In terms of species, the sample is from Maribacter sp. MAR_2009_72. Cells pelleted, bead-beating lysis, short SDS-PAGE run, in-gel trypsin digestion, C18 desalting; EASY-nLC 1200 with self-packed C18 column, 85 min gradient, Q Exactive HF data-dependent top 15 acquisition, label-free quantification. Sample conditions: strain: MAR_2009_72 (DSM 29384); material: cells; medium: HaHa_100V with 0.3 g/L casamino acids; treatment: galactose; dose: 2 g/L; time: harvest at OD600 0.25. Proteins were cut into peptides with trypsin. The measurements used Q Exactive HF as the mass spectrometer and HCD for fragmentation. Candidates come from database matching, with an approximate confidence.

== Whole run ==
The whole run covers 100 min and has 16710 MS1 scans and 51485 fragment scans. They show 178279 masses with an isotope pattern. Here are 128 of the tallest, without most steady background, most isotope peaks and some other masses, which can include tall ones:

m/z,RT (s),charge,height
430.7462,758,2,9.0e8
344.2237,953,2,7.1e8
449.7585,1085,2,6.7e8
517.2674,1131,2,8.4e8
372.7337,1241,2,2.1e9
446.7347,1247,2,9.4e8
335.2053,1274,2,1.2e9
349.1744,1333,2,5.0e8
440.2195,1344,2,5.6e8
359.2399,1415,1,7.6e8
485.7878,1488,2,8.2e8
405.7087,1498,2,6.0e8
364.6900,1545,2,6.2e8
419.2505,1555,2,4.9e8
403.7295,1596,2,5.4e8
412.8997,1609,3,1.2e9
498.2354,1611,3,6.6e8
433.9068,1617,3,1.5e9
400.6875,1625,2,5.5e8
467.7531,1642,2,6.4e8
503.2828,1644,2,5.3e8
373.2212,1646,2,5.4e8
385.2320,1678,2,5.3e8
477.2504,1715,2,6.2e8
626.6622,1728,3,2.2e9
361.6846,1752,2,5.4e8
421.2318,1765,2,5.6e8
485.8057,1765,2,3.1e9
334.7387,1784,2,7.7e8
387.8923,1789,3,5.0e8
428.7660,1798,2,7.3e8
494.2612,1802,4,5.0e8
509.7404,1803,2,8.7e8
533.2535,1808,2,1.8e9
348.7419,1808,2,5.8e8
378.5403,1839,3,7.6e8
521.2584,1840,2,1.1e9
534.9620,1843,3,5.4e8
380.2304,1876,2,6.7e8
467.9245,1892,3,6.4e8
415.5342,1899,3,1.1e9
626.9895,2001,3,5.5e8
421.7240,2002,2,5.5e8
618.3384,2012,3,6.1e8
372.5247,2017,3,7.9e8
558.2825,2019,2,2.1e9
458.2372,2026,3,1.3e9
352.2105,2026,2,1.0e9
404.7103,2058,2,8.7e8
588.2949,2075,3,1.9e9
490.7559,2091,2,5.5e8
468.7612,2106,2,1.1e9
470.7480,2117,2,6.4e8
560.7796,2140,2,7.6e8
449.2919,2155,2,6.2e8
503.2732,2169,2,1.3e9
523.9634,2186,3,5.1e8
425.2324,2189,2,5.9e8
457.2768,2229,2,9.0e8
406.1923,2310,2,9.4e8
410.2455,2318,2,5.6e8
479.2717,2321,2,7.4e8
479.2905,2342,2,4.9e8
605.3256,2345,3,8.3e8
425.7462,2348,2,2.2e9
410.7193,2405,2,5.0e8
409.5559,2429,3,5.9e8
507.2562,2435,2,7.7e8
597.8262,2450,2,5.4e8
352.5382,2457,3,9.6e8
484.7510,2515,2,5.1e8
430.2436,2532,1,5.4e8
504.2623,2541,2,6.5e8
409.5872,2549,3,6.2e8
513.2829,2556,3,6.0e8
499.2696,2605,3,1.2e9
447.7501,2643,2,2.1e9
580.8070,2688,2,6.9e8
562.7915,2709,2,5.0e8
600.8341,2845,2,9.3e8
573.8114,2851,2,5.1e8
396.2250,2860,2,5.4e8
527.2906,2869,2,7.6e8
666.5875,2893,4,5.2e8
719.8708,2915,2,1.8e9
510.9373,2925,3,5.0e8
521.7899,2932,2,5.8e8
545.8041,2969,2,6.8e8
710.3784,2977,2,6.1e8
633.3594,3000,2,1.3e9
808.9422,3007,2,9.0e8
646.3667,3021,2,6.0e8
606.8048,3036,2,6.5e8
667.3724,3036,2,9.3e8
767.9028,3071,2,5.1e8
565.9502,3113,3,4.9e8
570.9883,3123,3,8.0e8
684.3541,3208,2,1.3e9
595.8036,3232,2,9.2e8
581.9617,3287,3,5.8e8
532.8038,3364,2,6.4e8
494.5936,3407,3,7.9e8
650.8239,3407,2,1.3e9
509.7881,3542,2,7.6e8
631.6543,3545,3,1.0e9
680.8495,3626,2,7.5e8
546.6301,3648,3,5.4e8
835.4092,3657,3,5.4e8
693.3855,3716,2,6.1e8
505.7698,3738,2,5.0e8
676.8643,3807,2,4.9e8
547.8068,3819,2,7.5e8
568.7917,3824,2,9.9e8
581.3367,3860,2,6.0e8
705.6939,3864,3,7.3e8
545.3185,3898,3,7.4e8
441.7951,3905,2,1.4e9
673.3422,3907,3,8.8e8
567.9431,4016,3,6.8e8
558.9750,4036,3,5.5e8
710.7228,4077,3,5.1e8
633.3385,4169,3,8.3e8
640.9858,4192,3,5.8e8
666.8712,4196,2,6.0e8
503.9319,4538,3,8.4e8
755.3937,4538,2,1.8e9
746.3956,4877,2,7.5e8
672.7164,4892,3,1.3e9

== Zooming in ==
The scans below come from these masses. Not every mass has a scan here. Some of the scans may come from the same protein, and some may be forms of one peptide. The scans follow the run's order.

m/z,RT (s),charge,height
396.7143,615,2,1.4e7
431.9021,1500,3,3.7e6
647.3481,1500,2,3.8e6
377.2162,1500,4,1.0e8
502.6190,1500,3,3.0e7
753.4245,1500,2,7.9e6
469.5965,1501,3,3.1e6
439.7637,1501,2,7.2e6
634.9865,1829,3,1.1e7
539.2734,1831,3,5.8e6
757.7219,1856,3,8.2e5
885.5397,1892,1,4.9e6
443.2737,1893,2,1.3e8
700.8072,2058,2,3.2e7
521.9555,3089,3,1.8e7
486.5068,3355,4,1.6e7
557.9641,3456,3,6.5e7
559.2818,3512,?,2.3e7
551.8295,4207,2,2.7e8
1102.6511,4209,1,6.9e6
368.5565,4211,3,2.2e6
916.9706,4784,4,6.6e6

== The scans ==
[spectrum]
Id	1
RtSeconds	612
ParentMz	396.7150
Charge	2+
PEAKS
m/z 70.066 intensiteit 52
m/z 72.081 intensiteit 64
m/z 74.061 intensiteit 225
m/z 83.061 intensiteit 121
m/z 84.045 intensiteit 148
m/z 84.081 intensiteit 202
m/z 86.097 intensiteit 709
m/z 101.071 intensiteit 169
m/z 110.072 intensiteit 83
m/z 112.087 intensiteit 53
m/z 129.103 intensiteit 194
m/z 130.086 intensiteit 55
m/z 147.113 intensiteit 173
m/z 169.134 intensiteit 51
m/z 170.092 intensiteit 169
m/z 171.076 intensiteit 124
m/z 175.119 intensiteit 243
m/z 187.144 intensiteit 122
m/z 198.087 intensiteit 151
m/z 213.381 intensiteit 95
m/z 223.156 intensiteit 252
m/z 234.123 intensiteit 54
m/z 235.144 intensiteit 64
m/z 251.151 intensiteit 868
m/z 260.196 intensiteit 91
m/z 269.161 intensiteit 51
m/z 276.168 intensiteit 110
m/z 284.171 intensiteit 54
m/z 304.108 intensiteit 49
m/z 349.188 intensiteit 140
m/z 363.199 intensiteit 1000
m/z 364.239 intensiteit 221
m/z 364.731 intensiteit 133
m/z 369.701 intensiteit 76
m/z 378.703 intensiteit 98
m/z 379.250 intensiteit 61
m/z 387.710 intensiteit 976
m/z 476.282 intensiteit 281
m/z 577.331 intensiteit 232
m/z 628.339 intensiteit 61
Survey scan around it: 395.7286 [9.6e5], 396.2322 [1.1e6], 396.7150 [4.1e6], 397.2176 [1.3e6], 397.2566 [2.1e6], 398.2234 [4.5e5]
Assignment: QSTISTR
Reliability: 0.90
Annotation: imm. T (74.061); imm. Q-NH3 (84.045); imm. L/I (86.097); a1 (101.071); imm. R-NH3 (112.087); y1 (175.119); b2-H2O (198.087); y2 (276.168); y3 (363.199); parent-H2O^2+ (387.710); y4 (476.282); y5 (577.331)

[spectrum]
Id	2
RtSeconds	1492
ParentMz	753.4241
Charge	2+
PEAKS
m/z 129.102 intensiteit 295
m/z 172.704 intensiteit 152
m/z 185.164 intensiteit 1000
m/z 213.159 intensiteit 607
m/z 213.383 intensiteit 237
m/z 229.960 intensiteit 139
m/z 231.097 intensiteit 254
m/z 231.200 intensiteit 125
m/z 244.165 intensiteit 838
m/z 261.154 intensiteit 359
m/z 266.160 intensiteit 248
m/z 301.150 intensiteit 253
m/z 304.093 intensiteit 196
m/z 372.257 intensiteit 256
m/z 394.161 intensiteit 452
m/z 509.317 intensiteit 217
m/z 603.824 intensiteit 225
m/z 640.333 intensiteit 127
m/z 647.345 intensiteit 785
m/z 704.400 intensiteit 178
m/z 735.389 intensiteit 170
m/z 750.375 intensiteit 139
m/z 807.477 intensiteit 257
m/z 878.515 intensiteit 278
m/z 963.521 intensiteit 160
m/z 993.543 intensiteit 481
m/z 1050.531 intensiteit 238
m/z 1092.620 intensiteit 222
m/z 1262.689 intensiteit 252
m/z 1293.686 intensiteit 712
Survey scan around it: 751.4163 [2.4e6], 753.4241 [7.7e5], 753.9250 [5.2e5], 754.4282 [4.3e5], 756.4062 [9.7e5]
Assignment: VLSGGVDANALHKPK
Reliability: 0.99
Annotation: y1-H2O (129.102); a2 (185.164); b2 (213.159); y2 (244.165); internal HK (266.160); internal SGGV (301.150); y3 (372.257); y4 (509.317); y12^2+ (603.824); y13^2+ (647.345); y7 (807.477); y8 (878.515); y9 (993.543); y10 (1092.620); b13 (1262.689); y13 (1293.686)

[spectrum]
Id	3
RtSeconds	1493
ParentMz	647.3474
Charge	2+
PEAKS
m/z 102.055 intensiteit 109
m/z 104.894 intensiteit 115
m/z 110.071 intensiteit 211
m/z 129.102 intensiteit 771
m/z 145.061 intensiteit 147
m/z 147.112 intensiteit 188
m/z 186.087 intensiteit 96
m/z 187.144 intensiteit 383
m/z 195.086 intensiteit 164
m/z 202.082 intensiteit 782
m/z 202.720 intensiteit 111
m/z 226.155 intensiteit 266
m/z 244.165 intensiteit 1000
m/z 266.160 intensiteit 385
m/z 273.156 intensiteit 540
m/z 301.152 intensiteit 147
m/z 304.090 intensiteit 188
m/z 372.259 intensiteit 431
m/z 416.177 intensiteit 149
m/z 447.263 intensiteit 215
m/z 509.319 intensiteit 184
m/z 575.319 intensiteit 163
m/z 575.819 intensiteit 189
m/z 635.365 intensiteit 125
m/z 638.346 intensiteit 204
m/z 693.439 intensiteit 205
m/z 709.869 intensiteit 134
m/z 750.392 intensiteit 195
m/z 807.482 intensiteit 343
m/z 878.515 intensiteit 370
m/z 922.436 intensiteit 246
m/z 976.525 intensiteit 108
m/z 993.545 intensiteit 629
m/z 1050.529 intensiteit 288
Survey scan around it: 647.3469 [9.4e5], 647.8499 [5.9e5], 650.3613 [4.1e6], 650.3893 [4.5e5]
Compared with scan 2, this peptide measures about 212.15 Da lighter. The two peak together, so the shorter may have broken off the longer in the ion source. Recurring here: scan 2's y2, y3, y4, y7, y8 and y9. Shifted by that mass: scan 2's b13 to 1050.529 (b11 here).
Assignment: SGGVDANALHKPK
Reliability: 0.99
Annotation: imm. H (110.071); y1-H2O (129.102); b2 (145.061); y1 (147.112); internal AN (186.087); b3 (202.082); y2-H2O (226.155); y2 (244.165); internal HK (266.160); a4 (273.156); b4 (301.152); y3 (372.259); b5 (416.177); y4 (509.319); y11^2+ (575.319); y11^2+ isotope (575.819); parent-H2O^2+ (638.346); y6 (693.439); y7 (807.482); y8 (878.515); b10 (922.436); y9-NH3 (976.525); y9 (993.545); b11 (1050.529)

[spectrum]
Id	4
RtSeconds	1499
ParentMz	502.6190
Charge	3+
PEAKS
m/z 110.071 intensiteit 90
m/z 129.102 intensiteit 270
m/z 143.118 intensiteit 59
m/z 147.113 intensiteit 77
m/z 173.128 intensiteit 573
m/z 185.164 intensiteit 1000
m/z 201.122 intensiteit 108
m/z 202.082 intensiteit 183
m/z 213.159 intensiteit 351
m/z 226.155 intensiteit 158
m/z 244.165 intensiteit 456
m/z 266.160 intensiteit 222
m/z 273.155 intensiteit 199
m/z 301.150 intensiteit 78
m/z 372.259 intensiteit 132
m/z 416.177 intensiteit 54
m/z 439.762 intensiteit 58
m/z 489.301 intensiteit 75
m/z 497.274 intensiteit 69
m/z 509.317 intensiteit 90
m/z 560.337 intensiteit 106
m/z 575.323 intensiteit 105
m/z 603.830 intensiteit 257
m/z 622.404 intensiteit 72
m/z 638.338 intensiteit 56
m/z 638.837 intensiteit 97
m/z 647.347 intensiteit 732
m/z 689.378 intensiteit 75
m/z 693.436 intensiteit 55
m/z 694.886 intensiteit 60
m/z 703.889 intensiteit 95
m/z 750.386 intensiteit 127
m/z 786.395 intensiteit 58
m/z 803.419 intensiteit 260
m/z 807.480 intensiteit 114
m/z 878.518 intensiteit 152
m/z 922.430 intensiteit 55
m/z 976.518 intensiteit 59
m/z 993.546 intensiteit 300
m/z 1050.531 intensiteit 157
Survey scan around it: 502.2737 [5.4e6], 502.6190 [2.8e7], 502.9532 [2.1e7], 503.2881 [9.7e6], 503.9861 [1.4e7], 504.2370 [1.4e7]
The same neutral mass as scan 2, at another charge and at about the same time. Shared peaks include scan 2's y2, y3, y4, y7, y8, y9, y12^2+ and y13^2+.
Assignment: VLSGGVDANALHKPK
Reliability: 0.99
Annotation: imm. H (110.071); y1-H2O (129.102); y1 (147.113); internal LS-CO (173.128); a2 (185.164); internal LS (201.122); internal SGG (202.082); b2 (213.159); y2-H2O (226.155); y2 (244.165); internal HK (266.160); internal SGGV (301.150); y3 (372.259); y8^2+ (439.762); y9^2+ (497.274); y4 (509.317); y11^2+ (575.323); y12^2+ (603.830); y5 (622.404); y13-H2O^2+ (638.338); y13-NH3^2+ (638.837); y13^2+ (647.347); y6 (693.436); y14-H2O^2+ (694.886); y14^2+ (703.889); y7 (807.480); y8 (878.518); y9-NH3 (976.518); y9 (993.546)

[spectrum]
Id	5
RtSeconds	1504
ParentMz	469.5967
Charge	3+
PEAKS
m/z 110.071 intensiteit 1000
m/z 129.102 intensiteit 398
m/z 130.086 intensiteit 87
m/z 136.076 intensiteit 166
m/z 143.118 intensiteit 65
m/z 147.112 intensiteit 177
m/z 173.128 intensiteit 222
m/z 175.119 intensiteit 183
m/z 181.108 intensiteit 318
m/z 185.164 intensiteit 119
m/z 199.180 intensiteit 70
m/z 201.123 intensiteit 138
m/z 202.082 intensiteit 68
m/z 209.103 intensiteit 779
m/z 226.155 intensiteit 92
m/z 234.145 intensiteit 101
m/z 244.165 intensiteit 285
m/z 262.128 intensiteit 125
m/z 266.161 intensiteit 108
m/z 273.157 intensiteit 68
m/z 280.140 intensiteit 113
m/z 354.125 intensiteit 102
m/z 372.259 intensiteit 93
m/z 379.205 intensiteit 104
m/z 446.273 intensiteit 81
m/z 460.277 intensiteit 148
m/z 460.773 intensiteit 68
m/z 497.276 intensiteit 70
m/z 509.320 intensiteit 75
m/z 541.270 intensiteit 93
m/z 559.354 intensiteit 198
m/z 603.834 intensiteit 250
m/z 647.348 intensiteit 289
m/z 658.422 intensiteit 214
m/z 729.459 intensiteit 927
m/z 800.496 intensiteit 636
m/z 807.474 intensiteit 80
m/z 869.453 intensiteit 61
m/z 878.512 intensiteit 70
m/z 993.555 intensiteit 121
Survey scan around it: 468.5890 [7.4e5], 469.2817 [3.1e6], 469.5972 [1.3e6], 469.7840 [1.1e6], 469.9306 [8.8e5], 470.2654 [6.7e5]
Against scan 2, the neutral mass is about 99.07 Da lighter. The two peak together, so the shorter may have broken off the longer in the ion source. Shared peaks include that scan's y2, y3, y4, y7, y8, y9, y12^2+ and y13^2+.
Assignment: LSGGVDANALHKPK
Reliability: 0.99
Annotation: imm. H (110.071); y1-H2O (129.102); y1-NH3 (130.086); y1 (147.112); a2 (173.128); b2 (201.123); internal SGG (202.082); y2-H2O (226.155); y2 (244.165); y3 (372.259); y9^2+ (497.276); y4 (509.320); y12^2+ (603.834); y13^2+ (647.348); y7 (807.474); y8 (878.512); y9 (993.555)

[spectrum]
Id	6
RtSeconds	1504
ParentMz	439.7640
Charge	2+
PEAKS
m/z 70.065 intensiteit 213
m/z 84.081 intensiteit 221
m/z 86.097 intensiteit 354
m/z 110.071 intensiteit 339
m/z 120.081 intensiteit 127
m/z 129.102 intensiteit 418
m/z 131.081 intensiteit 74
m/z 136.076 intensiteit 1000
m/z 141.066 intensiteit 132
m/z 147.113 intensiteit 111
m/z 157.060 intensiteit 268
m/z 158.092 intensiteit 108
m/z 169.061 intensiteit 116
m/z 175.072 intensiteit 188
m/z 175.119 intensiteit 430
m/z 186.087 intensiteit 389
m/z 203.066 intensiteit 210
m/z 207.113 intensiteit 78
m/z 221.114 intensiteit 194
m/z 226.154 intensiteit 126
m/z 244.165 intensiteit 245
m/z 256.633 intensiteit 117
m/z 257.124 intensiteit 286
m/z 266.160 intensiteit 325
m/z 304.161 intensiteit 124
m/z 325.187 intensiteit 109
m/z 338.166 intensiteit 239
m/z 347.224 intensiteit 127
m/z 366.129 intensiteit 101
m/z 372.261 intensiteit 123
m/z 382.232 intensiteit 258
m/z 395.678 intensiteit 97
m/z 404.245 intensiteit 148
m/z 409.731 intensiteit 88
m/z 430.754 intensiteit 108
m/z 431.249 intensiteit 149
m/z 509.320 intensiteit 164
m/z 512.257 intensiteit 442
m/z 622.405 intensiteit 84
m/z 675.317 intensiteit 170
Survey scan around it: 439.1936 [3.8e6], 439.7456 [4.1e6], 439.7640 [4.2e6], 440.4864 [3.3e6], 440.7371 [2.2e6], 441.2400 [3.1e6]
Compared with scan 3, the neutral mass is about 415.17 Da lighter. The two peak together, so the shorter may have broken off the longer in the ion source. Recurring here: scan 3's y1, y2, y3 and y4.
Assignment: ANALHKPK
Reliability: 0.99
Annotation: imm. P (70.065); imm. K-NH3 (84.081); imm. L/I (86.097); imm. H (110.071); y1-H2O (129.102); y1 (147.113); a2 (158.092); b2-NH3 (169.061); b2 (186.087); y2-H2O (226.154); y2 (244.165); b3 (257.124); y6^2+ (347.224); y3 (372.261); y7^2+ (404.245); parent-H2O^2+ (430.754); parent-NH3^2+ (431.249); y4 (509.320); y5 (622.405)

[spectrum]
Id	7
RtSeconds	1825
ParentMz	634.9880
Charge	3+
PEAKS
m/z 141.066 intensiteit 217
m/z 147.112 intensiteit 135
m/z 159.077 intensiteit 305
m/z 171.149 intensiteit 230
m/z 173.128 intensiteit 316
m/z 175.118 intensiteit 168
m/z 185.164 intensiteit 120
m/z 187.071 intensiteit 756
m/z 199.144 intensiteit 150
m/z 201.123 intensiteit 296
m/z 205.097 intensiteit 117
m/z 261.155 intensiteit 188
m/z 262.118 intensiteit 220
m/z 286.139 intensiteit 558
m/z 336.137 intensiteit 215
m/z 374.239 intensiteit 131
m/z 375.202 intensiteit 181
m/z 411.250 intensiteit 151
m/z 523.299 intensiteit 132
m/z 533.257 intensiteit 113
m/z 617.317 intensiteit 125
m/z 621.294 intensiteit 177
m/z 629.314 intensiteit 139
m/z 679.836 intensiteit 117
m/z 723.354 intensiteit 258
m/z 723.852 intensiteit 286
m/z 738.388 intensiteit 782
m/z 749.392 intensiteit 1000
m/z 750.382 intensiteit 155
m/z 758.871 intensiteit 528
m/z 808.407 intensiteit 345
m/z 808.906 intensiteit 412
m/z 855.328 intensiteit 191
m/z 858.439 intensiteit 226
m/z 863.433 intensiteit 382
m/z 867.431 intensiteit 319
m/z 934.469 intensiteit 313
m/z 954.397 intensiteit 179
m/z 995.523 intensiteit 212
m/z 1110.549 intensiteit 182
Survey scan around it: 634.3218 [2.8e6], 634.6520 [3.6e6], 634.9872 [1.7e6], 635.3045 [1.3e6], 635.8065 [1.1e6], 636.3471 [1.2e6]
Assignment: GEVVASTFDKEPTEHVR selected as M+2
Reliability: 0.99
Annotation: a2 (159.077); internal VV-CO (171.149); y1 (175.118); b2 (187.071); internal VV (199.144); b3 (286.139); y3 (411.250); y10^2+ (629.314); y11^2+ (679.836); y12^2+ (723.354); y12^2+ isotope (723.852); y6 (738.388); y13^2+ (758.871); y14^2+ (808.407); y14^2+ isotope (808.906); y7 (867.431); y8 (995.523); y9 (1110.549)

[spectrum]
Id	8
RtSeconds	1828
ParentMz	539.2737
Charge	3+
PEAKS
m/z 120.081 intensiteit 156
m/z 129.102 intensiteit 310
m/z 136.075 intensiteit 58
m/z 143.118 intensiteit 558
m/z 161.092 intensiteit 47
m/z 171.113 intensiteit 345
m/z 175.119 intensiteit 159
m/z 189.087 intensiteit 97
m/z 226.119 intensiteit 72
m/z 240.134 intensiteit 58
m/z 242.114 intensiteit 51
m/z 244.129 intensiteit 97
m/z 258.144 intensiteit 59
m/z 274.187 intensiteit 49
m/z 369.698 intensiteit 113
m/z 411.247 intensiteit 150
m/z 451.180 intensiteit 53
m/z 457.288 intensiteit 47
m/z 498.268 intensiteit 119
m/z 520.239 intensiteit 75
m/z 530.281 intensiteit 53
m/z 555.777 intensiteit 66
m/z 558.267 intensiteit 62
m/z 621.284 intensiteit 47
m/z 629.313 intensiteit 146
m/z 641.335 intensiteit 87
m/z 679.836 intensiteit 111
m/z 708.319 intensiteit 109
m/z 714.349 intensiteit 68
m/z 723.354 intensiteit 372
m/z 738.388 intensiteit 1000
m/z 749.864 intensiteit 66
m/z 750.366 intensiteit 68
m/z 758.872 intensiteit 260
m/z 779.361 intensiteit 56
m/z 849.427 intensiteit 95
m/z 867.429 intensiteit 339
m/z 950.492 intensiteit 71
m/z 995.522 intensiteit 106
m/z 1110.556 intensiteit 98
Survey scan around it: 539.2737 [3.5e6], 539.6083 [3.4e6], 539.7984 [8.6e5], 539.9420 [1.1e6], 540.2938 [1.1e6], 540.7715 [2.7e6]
Assignment: VASTFDKEPTEHVR
Reliability: 0.99
Annotation: imm. F (120.081); a2 (143.118); internal ST-CO (161.092); b2 (171.113); y1 (175.119); internal ST (189.087); b3-H2O (240.134); internal DK (244.129); b3 (258.144); y2 (274.187); y6^2+ (369.698); y3 (411.247); internal STFD (451.180); y8^2+ (498.268); internal FDKE (520.239); y9^2+ (555.777); b6 (621.284); y10^2+ (629.313); y5 (641.335); y11^2+ (679.836); y12-H2O^2+ (714.349); y12^2+ (723.354); y6 (738.388); y13-H2O^2+ (749.864); y13-NH3^2+ (750.366); y13^2+ (758.872); y7-H2O (849.427); y7 (867.429); y8 (995.522); y9 (1110.556)

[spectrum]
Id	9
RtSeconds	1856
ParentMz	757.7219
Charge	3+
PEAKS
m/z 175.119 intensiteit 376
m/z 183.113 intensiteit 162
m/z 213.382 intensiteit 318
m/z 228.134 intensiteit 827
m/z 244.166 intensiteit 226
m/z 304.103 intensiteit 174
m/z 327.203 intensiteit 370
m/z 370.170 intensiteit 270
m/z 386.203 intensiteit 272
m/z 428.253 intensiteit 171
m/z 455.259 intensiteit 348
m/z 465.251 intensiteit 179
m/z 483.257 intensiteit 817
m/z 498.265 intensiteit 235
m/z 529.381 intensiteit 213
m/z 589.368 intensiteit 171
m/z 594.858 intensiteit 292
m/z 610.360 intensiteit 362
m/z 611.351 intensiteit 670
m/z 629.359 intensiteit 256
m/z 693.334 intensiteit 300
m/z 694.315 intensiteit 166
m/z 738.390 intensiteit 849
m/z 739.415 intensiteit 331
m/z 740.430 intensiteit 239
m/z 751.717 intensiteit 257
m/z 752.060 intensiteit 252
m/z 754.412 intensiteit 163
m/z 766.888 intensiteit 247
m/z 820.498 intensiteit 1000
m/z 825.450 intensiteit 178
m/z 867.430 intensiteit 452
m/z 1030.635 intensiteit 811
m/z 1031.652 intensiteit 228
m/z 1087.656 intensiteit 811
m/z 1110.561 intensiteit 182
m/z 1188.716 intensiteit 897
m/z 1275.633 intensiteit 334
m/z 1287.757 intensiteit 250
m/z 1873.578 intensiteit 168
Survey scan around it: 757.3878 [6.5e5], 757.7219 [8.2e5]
Assignment: NVRGEVVASTFDKEPTEHVR selected as M+1
Reliability: 0.90
Annotation: y1 (175.119); y8^2+ (498.265); y6 (738.390); parent-NH3^3+ (751.717); b7 (754.412); b14^2+ (766.888); b8 (825.450); y7 (867.430); y9 (1110.561); b12 (1275.633)

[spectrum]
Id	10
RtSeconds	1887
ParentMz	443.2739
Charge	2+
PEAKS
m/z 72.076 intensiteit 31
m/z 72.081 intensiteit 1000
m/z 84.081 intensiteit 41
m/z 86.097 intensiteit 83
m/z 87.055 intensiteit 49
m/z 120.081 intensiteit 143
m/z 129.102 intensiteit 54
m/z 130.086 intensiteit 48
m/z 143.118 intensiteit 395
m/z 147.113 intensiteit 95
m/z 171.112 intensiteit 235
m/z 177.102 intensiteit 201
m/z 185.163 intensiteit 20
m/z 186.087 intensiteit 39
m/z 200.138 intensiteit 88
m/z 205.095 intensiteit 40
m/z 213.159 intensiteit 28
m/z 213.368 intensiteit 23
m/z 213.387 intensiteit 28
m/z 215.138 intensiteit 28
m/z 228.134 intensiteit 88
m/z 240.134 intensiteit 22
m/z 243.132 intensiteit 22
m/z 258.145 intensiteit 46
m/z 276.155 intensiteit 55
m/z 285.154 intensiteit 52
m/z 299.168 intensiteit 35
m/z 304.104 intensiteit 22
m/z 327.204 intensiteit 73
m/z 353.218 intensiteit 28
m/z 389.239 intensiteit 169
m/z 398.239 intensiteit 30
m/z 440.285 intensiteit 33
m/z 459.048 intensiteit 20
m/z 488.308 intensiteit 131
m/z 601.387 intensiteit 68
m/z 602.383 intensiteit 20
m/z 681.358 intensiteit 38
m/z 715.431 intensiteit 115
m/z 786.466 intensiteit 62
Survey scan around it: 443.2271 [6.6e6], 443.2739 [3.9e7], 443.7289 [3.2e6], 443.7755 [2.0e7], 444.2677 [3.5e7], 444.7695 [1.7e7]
Assignment: VANIVLEK
Reliability: 0.99
Annotation: imm. V (72.081); imm. K-NH3 (84.081); imm. L/I (86.097); imm. N (87.055); y1-H2O (129.102); y1-NH3 (130.086); a2 (143.118); y1 (147.113); b2 (171.112); internal IV-CO (185.163); internal AN (186.087); internal NI-CO (200.138); internal IV (213.159); internal LE-CO (215.138); internal NI (228.134); internal LE (243.132); y2-H2O (258.145); y2 (276.155); b3 (285.154); internal ANI (299.168); internal NIV (327.204); y3 (389.239); b4 (398.239); internal NIVL (440.285); y4 (488.308); y5 (601.387); y6 (715.431); y7 (786.466)

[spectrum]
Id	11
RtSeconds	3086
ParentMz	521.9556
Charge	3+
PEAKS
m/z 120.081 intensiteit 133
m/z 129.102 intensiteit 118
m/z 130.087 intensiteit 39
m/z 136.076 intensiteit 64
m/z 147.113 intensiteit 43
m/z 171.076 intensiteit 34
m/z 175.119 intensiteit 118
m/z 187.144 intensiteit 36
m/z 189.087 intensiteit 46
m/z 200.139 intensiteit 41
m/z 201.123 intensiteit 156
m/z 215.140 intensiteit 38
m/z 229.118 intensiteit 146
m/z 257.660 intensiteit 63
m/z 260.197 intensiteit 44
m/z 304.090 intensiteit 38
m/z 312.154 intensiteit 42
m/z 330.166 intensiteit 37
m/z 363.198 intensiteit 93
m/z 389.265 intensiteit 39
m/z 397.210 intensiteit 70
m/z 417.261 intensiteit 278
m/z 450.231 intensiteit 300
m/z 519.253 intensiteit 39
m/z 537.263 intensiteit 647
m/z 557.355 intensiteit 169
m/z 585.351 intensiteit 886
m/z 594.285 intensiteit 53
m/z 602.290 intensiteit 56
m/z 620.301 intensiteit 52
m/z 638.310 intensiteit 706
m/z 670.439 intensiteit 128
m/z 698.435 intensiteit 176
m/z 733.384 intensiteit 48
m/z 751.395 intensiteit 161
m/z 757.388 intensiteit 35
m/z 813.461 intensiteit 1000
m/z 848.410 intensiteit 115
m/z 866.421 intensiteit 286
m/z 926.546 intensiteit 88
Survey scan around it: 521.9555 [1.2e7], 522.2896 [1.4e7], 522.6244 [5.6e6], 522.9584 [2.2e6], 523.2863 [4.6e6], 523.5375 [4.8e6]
Assignment: RIFPAIDLTSSSTR
Reliability: 0.99
Annotation: imm. F (120.081); internal TS-H2O (171.076); y1 (175.119); internal LT-CO (187.144); internal TS (189.087); internal ID-CO (201.123); internal LT (215.140); internal ID (229.118); b4^2+ (257.660); internal DLT-H2O (312.154); internal DLT (330.166); y3 (363.198); a3 (389.265); internal PAID (397.210); b3 (417.261); y4 (450.231); y5-H2O (519.253); y5 (537.263); a5 (557.355); b5 (585.351); y6-H2O (620.301); y6 (638.310); a6 (670.439); b6 (698.435); y7-H2O (733.384); y7 (751.395); b7 (813.461); y8-H2O (848.410); y8 (866.421); b8 (926.546)

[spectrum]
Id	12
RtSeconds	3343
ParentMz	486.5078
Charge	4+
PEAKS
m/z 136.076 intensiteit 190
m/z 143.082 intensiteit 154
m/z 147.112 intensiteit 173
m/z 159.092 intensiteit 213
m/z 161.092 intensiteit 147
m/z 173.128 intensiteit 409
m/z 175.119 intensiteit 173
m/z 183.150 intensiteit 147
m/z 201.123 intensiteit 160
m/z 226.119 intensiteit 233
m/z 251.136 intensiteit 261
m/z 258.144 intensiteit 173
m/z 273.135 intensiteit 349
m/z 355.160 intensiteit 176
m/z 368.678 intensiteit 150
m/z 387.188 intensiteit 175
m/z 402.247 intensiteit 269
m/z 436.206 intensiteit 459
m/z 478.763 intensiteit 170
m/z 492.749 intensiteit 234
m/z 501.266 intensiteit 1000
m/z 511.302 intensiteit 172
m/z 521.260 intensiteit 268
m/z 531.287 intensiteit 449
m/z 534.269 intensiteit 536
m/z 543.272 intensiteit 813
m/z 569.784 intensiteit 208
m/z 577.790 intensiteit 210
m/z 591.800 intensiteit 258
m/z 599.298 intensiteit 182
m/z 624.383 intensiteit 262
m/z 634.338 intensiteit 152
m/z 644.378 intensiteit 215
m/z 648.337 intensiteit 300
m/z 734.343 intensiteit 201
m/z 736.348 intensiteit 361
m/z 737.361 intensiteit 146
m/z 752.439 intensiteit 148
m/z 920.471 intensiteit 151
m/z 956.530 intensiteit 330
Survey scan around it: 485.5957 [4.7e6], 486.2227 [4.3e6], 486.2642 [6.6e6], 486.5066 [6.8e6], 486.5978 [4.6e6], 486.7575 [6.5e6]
Assignment: DRVSFEHLTPLFPQEK
Reliability: 0.99
Annotation: y1 (147.112); internal PQ (226.119); y4^2+ (251.136); y2-H2O (258.144); internal PQE (355.160); y3-NH3 (387.188); b7^2+ (436.206); b8^2+ (492.749); y4 (501.266); b9-H2O^2+ (534.269); b9^2+ (543.272); b10^2+ (591.800); y5 (648.337); b6 (734.343)
Probably mixed in: NWSLGFQINHIK/3 at m/z 486.26, with y4 (511.302); y5 (624.383); y6 (752.439); y8 (956.530)

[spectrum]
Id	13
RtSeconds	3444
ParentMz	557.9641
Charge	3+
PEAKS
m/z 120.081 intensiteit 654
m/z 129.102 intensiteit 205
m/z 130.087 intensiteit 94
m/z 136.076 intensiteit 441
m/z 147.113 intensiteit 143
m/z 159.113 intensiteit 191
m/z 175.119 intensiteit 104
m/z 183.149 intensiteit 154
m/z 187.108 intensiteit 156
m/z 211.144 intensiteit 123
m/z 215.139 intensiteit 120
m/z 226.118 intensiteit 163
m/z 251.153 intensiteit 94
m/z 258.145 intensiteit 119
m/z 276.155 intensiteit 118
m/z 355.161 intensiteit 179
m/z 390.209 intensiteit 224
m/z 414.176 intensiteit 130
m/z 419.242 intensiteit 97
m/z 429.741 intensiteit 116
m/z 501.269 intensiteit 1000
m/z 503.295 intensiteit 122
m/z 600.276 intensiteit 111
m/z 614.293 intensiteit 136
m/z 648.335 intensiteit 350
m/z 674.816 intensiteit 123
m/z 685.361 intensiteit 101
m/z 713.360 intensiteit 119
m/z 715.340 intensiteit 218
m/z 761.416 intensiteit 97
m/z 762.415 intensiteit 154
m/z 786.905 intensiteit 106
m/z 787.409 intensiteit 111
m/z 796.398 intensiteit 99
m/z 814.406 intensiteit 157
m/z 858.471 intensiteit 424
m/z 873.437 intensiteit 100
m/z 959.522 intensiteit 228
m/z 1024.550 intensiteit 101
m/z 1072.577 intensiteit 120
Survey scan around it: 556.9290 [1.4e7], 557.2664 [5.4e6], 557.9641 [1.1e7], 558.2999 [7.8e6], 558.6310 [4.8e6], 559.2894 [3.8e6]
Compared with scan 12, this peptide measures about 271.13 Da lighter. Recurring here: scan 12's y1, y4 and y5.
Assignment: VSFEHLTPLFPQEK
Reliability: 0.99
Annotation: imm. F (120.081); y1-H2O (129.102); y1-NH3 (130.087); y1 (147.113); a2 (159.113); internal PL-CO (183.149); b2 (187.108); internal PL (211.144); internal LT (215.139); internal PQ (226.118); y2-H2O (258.145); y2 (276.155); internal PQE (355.161); internal FEH (414.176); y7^2+ (429.741); y4 (501.269); b5 (600.276); y5 (648.335); a6 (685.361); b6 (713.360); y6 (761.416); y13^2+ (786.905); y13^2+ isotope (787.409); b7-H2O (796.398); b7 (814.406); y7 (858.471); y8 (959.522); b9 (1024.550)

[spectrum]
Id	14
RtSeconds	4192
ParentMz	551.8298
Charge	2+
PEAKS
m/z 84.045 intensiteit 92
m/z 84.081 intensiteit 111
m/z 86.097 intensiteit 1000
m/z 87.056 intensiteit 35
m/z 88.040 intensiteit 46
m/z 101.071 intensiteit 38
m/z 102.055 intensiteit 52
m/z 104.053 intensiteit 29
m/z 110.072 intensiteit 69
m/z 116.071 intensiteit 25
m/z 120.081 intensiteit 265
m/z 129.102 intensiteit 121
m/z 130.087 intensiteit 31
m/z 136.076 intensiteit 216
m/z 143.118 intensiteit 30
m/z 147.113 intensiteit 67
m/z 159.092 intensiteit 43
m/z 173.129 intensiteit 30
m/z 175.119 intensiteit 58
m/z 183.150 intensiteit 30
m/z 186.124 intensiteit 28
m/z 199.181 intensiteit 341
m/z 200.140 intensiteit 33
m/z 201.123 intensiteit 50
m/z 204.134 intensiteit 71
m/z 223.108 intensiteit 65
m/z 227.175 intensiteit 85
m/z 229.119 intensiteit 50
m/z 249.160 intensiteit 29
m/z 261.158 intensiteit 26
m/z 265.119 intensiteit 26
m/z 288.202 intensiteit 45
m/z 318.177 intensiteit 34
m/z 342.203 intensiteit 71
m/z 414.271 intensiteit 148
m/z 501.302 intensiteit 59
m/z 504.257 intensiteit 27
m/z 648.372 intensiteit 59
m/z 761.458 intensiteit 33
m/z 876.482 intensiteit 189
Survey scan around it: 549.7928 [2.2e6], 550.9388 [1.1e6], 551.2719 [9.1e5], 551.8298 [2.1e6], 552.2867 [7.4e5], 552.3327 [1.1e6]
Assignment: IIDLFSPIGK
Reliability: 0.99
Annotation: imm. K-NH3 (84.081); imm. L/I (86.097); imm. D (88.040); imm. F (120.081); y1-H2O (129.102); y1-NH3 (130.087); y1 (147.113); y2-H2O (186.124); a2 (199.181); internal ID-CO (201.123); y2 (204.134); b2 (227.175); internal ID (229.119); internal LF (261.158); b3 (342.203); y4 (414.271); y5 (501.302); y6 (648.372); y7 (761.458); y8 (876.482)

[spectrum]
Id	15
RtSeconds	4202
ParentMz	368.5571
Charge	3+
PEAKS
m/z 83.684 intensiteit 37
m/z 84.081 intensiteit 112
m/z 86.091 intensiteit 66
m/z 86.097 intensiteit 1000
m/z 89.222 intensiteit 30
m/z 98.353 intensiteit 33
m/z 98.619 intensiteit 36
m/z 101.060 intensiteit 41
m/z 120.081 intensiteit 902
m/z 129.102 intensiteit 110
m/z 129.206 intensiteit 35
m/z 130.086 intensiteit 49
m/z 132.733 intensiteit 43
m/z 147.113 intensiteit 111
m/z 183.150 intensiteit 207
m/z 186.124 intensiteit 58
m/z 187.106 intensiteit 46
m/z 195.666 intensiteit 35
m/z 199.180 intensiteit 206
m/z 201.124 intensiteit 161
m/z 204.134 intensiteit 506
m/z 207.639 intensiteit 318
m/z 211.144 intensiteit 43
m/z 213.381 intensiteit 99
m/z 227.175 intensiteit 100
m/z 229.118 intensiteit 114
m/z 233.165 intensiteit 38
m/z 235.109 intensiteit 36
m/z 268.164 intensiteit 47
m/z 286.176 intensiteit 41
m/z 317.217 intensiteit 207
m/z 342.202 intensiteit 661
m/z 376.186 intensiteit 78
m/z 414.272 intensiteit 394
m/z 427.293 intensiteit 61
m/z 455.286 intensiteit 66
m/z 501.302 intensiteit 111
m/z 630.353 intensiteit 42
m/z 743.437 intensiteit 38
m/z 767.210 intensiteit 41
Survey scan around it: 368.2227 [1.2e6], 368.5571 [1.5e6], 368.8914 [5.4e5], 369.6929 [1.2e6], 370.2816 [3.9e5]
Assignment: IIDLFSPIGK selected as M+1
Reliability: 0.99
Annotation: imm. K-NH3 (84.081); imm. L/I (86.097); imm. F (120.081); y1-H2O (129.102); y1-NH3 (130.086); y1 (147.113); internal PI-CO (183.150); y2-H2O (186.124); y2-NH3 (187.106); a2 (199.180); internal ID-CO (201.124); y2 (204.134); y4^2+ (207.639); internal PI (211.144); b2 (227.175); internal ID (229.118); internal FS (235.109); internal PIG (268.164); y3 (317.217); b3 (342.202); internal DLF (376.186); y4 (414.272); a4 (427.293); b4 (455.286); y5 (501.302); y7-H2O (743.437)

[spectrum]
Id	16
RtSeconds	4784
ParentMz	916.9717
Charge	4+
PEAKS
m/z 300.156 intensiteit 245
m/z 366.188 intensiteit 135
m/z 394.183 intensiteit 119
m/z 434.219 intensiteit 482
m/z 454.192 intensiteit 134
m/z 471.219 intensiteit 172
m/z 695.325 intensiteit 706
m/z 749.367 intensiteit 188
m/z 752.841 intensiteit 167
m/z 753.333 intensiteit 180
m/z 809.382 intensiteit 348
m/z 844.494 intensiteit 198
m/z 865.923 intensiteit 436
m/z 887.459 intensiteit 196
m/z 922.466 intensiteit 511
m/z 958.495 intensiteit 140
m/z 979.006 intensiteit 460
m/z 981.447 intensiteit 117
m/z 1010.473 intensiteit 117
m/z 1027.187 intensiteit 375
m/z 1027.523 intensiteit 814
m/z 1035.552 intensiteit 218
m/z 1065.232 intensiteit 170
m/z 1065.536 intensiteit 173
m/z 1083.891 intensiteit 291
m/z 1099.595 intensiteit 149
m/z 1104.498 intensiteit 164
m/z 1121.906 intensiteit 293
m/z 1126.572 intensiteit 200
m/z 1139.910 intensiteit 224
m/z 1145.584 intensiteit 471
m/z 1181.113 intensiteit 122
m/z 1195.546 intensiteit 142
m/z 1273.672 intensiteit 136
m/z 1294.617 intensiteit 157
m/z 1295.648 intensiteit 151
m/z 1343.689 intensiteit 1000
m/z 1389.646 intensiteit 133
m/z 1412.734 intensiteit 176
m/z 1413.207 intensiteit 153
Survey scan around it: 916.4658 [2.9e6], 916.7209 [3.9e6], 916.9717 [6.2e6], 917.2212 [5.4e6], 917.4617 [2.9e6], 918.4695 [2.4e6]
Assignment: DIANGIAANHPEVYQIILLIDERPEEVTDMQR selected as M+2
Reliability: 0.95
Annotation: b3 (300.156); internal AANH (394.183); y3 (434.219); b5-NH3 (454.192); b5 (471.219); y11^2+ (695.325); y6 (749.367); y12^2+ (752.841); y13^2+ (809.382); y14^2+ (865.923); y15^2+ (922.466); b18-NH3^2+ (958.495); y16^2+ (979.006); y26^3+ (1027.187); y26^3+ isotope (1027.523); y17^2+ (1035.552); y28^3+ (1083.891); y9 (1104.498); y29^3+ (1121.906); y30^3+ (1145.584); y19^2+ (1181.113); y22^2+ (1343.689); y11 (1389.646)

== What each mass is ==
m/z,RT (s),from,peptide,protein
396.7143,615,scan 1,QSTISTR,rho
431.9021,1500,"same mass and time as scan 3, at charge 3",SGGVDANALHKPK,rho
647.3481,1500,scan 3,SGGVDANALHKPK,rho
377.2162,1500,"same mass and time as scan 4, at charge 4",VLSGGVDANALHKPK,rho
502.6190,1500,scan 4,VLSGGVDANALHKPK,rho
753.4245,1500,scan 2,VLSGGVDANALHKPK,rho
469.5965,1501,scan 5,LSGGVDANALHKPK,rho
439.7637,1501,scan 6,ANALHKPK,rho
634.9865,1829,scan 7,GEVVASTFDKEPTEHVR selected as M+2,rho
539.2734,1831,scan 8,VASTFDKEPTEHVR,rho
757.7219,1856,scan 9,NVRGEVVASTFDKEPTEHVR selected as M+1,rho
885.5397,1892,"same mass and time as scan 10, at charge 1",VANIVLEK,rho
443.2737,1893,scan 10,VANIVLEK,rho
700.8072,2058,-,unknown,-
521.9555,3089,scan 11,RIFPAIDLTSSSTR,rho
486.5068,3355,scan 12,DRVSFEHLTPLFPQEK,rho
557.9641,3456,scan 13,VSFEHLTPLFPQEK,rho
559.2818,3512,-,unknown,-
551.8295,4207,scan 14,IIDLFSPIGK,rho
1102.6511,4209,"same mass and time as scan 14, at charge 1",IIDLFSPIGK,rho
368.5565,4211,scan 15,IIDLFSPIGK selected as M+1,rho
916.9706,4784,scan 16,DIANGIAANHPEVYQIILLIDERPEEVTDMQR selected as M+2,rho

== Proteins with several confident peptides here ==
- Scans 1, 2, 3, 4, 5, 6, 7, 8, 9, 10, 11, 12, 13, 14, 15 and 16: 14 peptides of Transcription termination factor Rho (rho, A0A1H4P2J7, Maribacter dokdonensis). These scans cover residues 258-273, 280-296, 316-375, 410-424 and 479-492 of its 544 residues.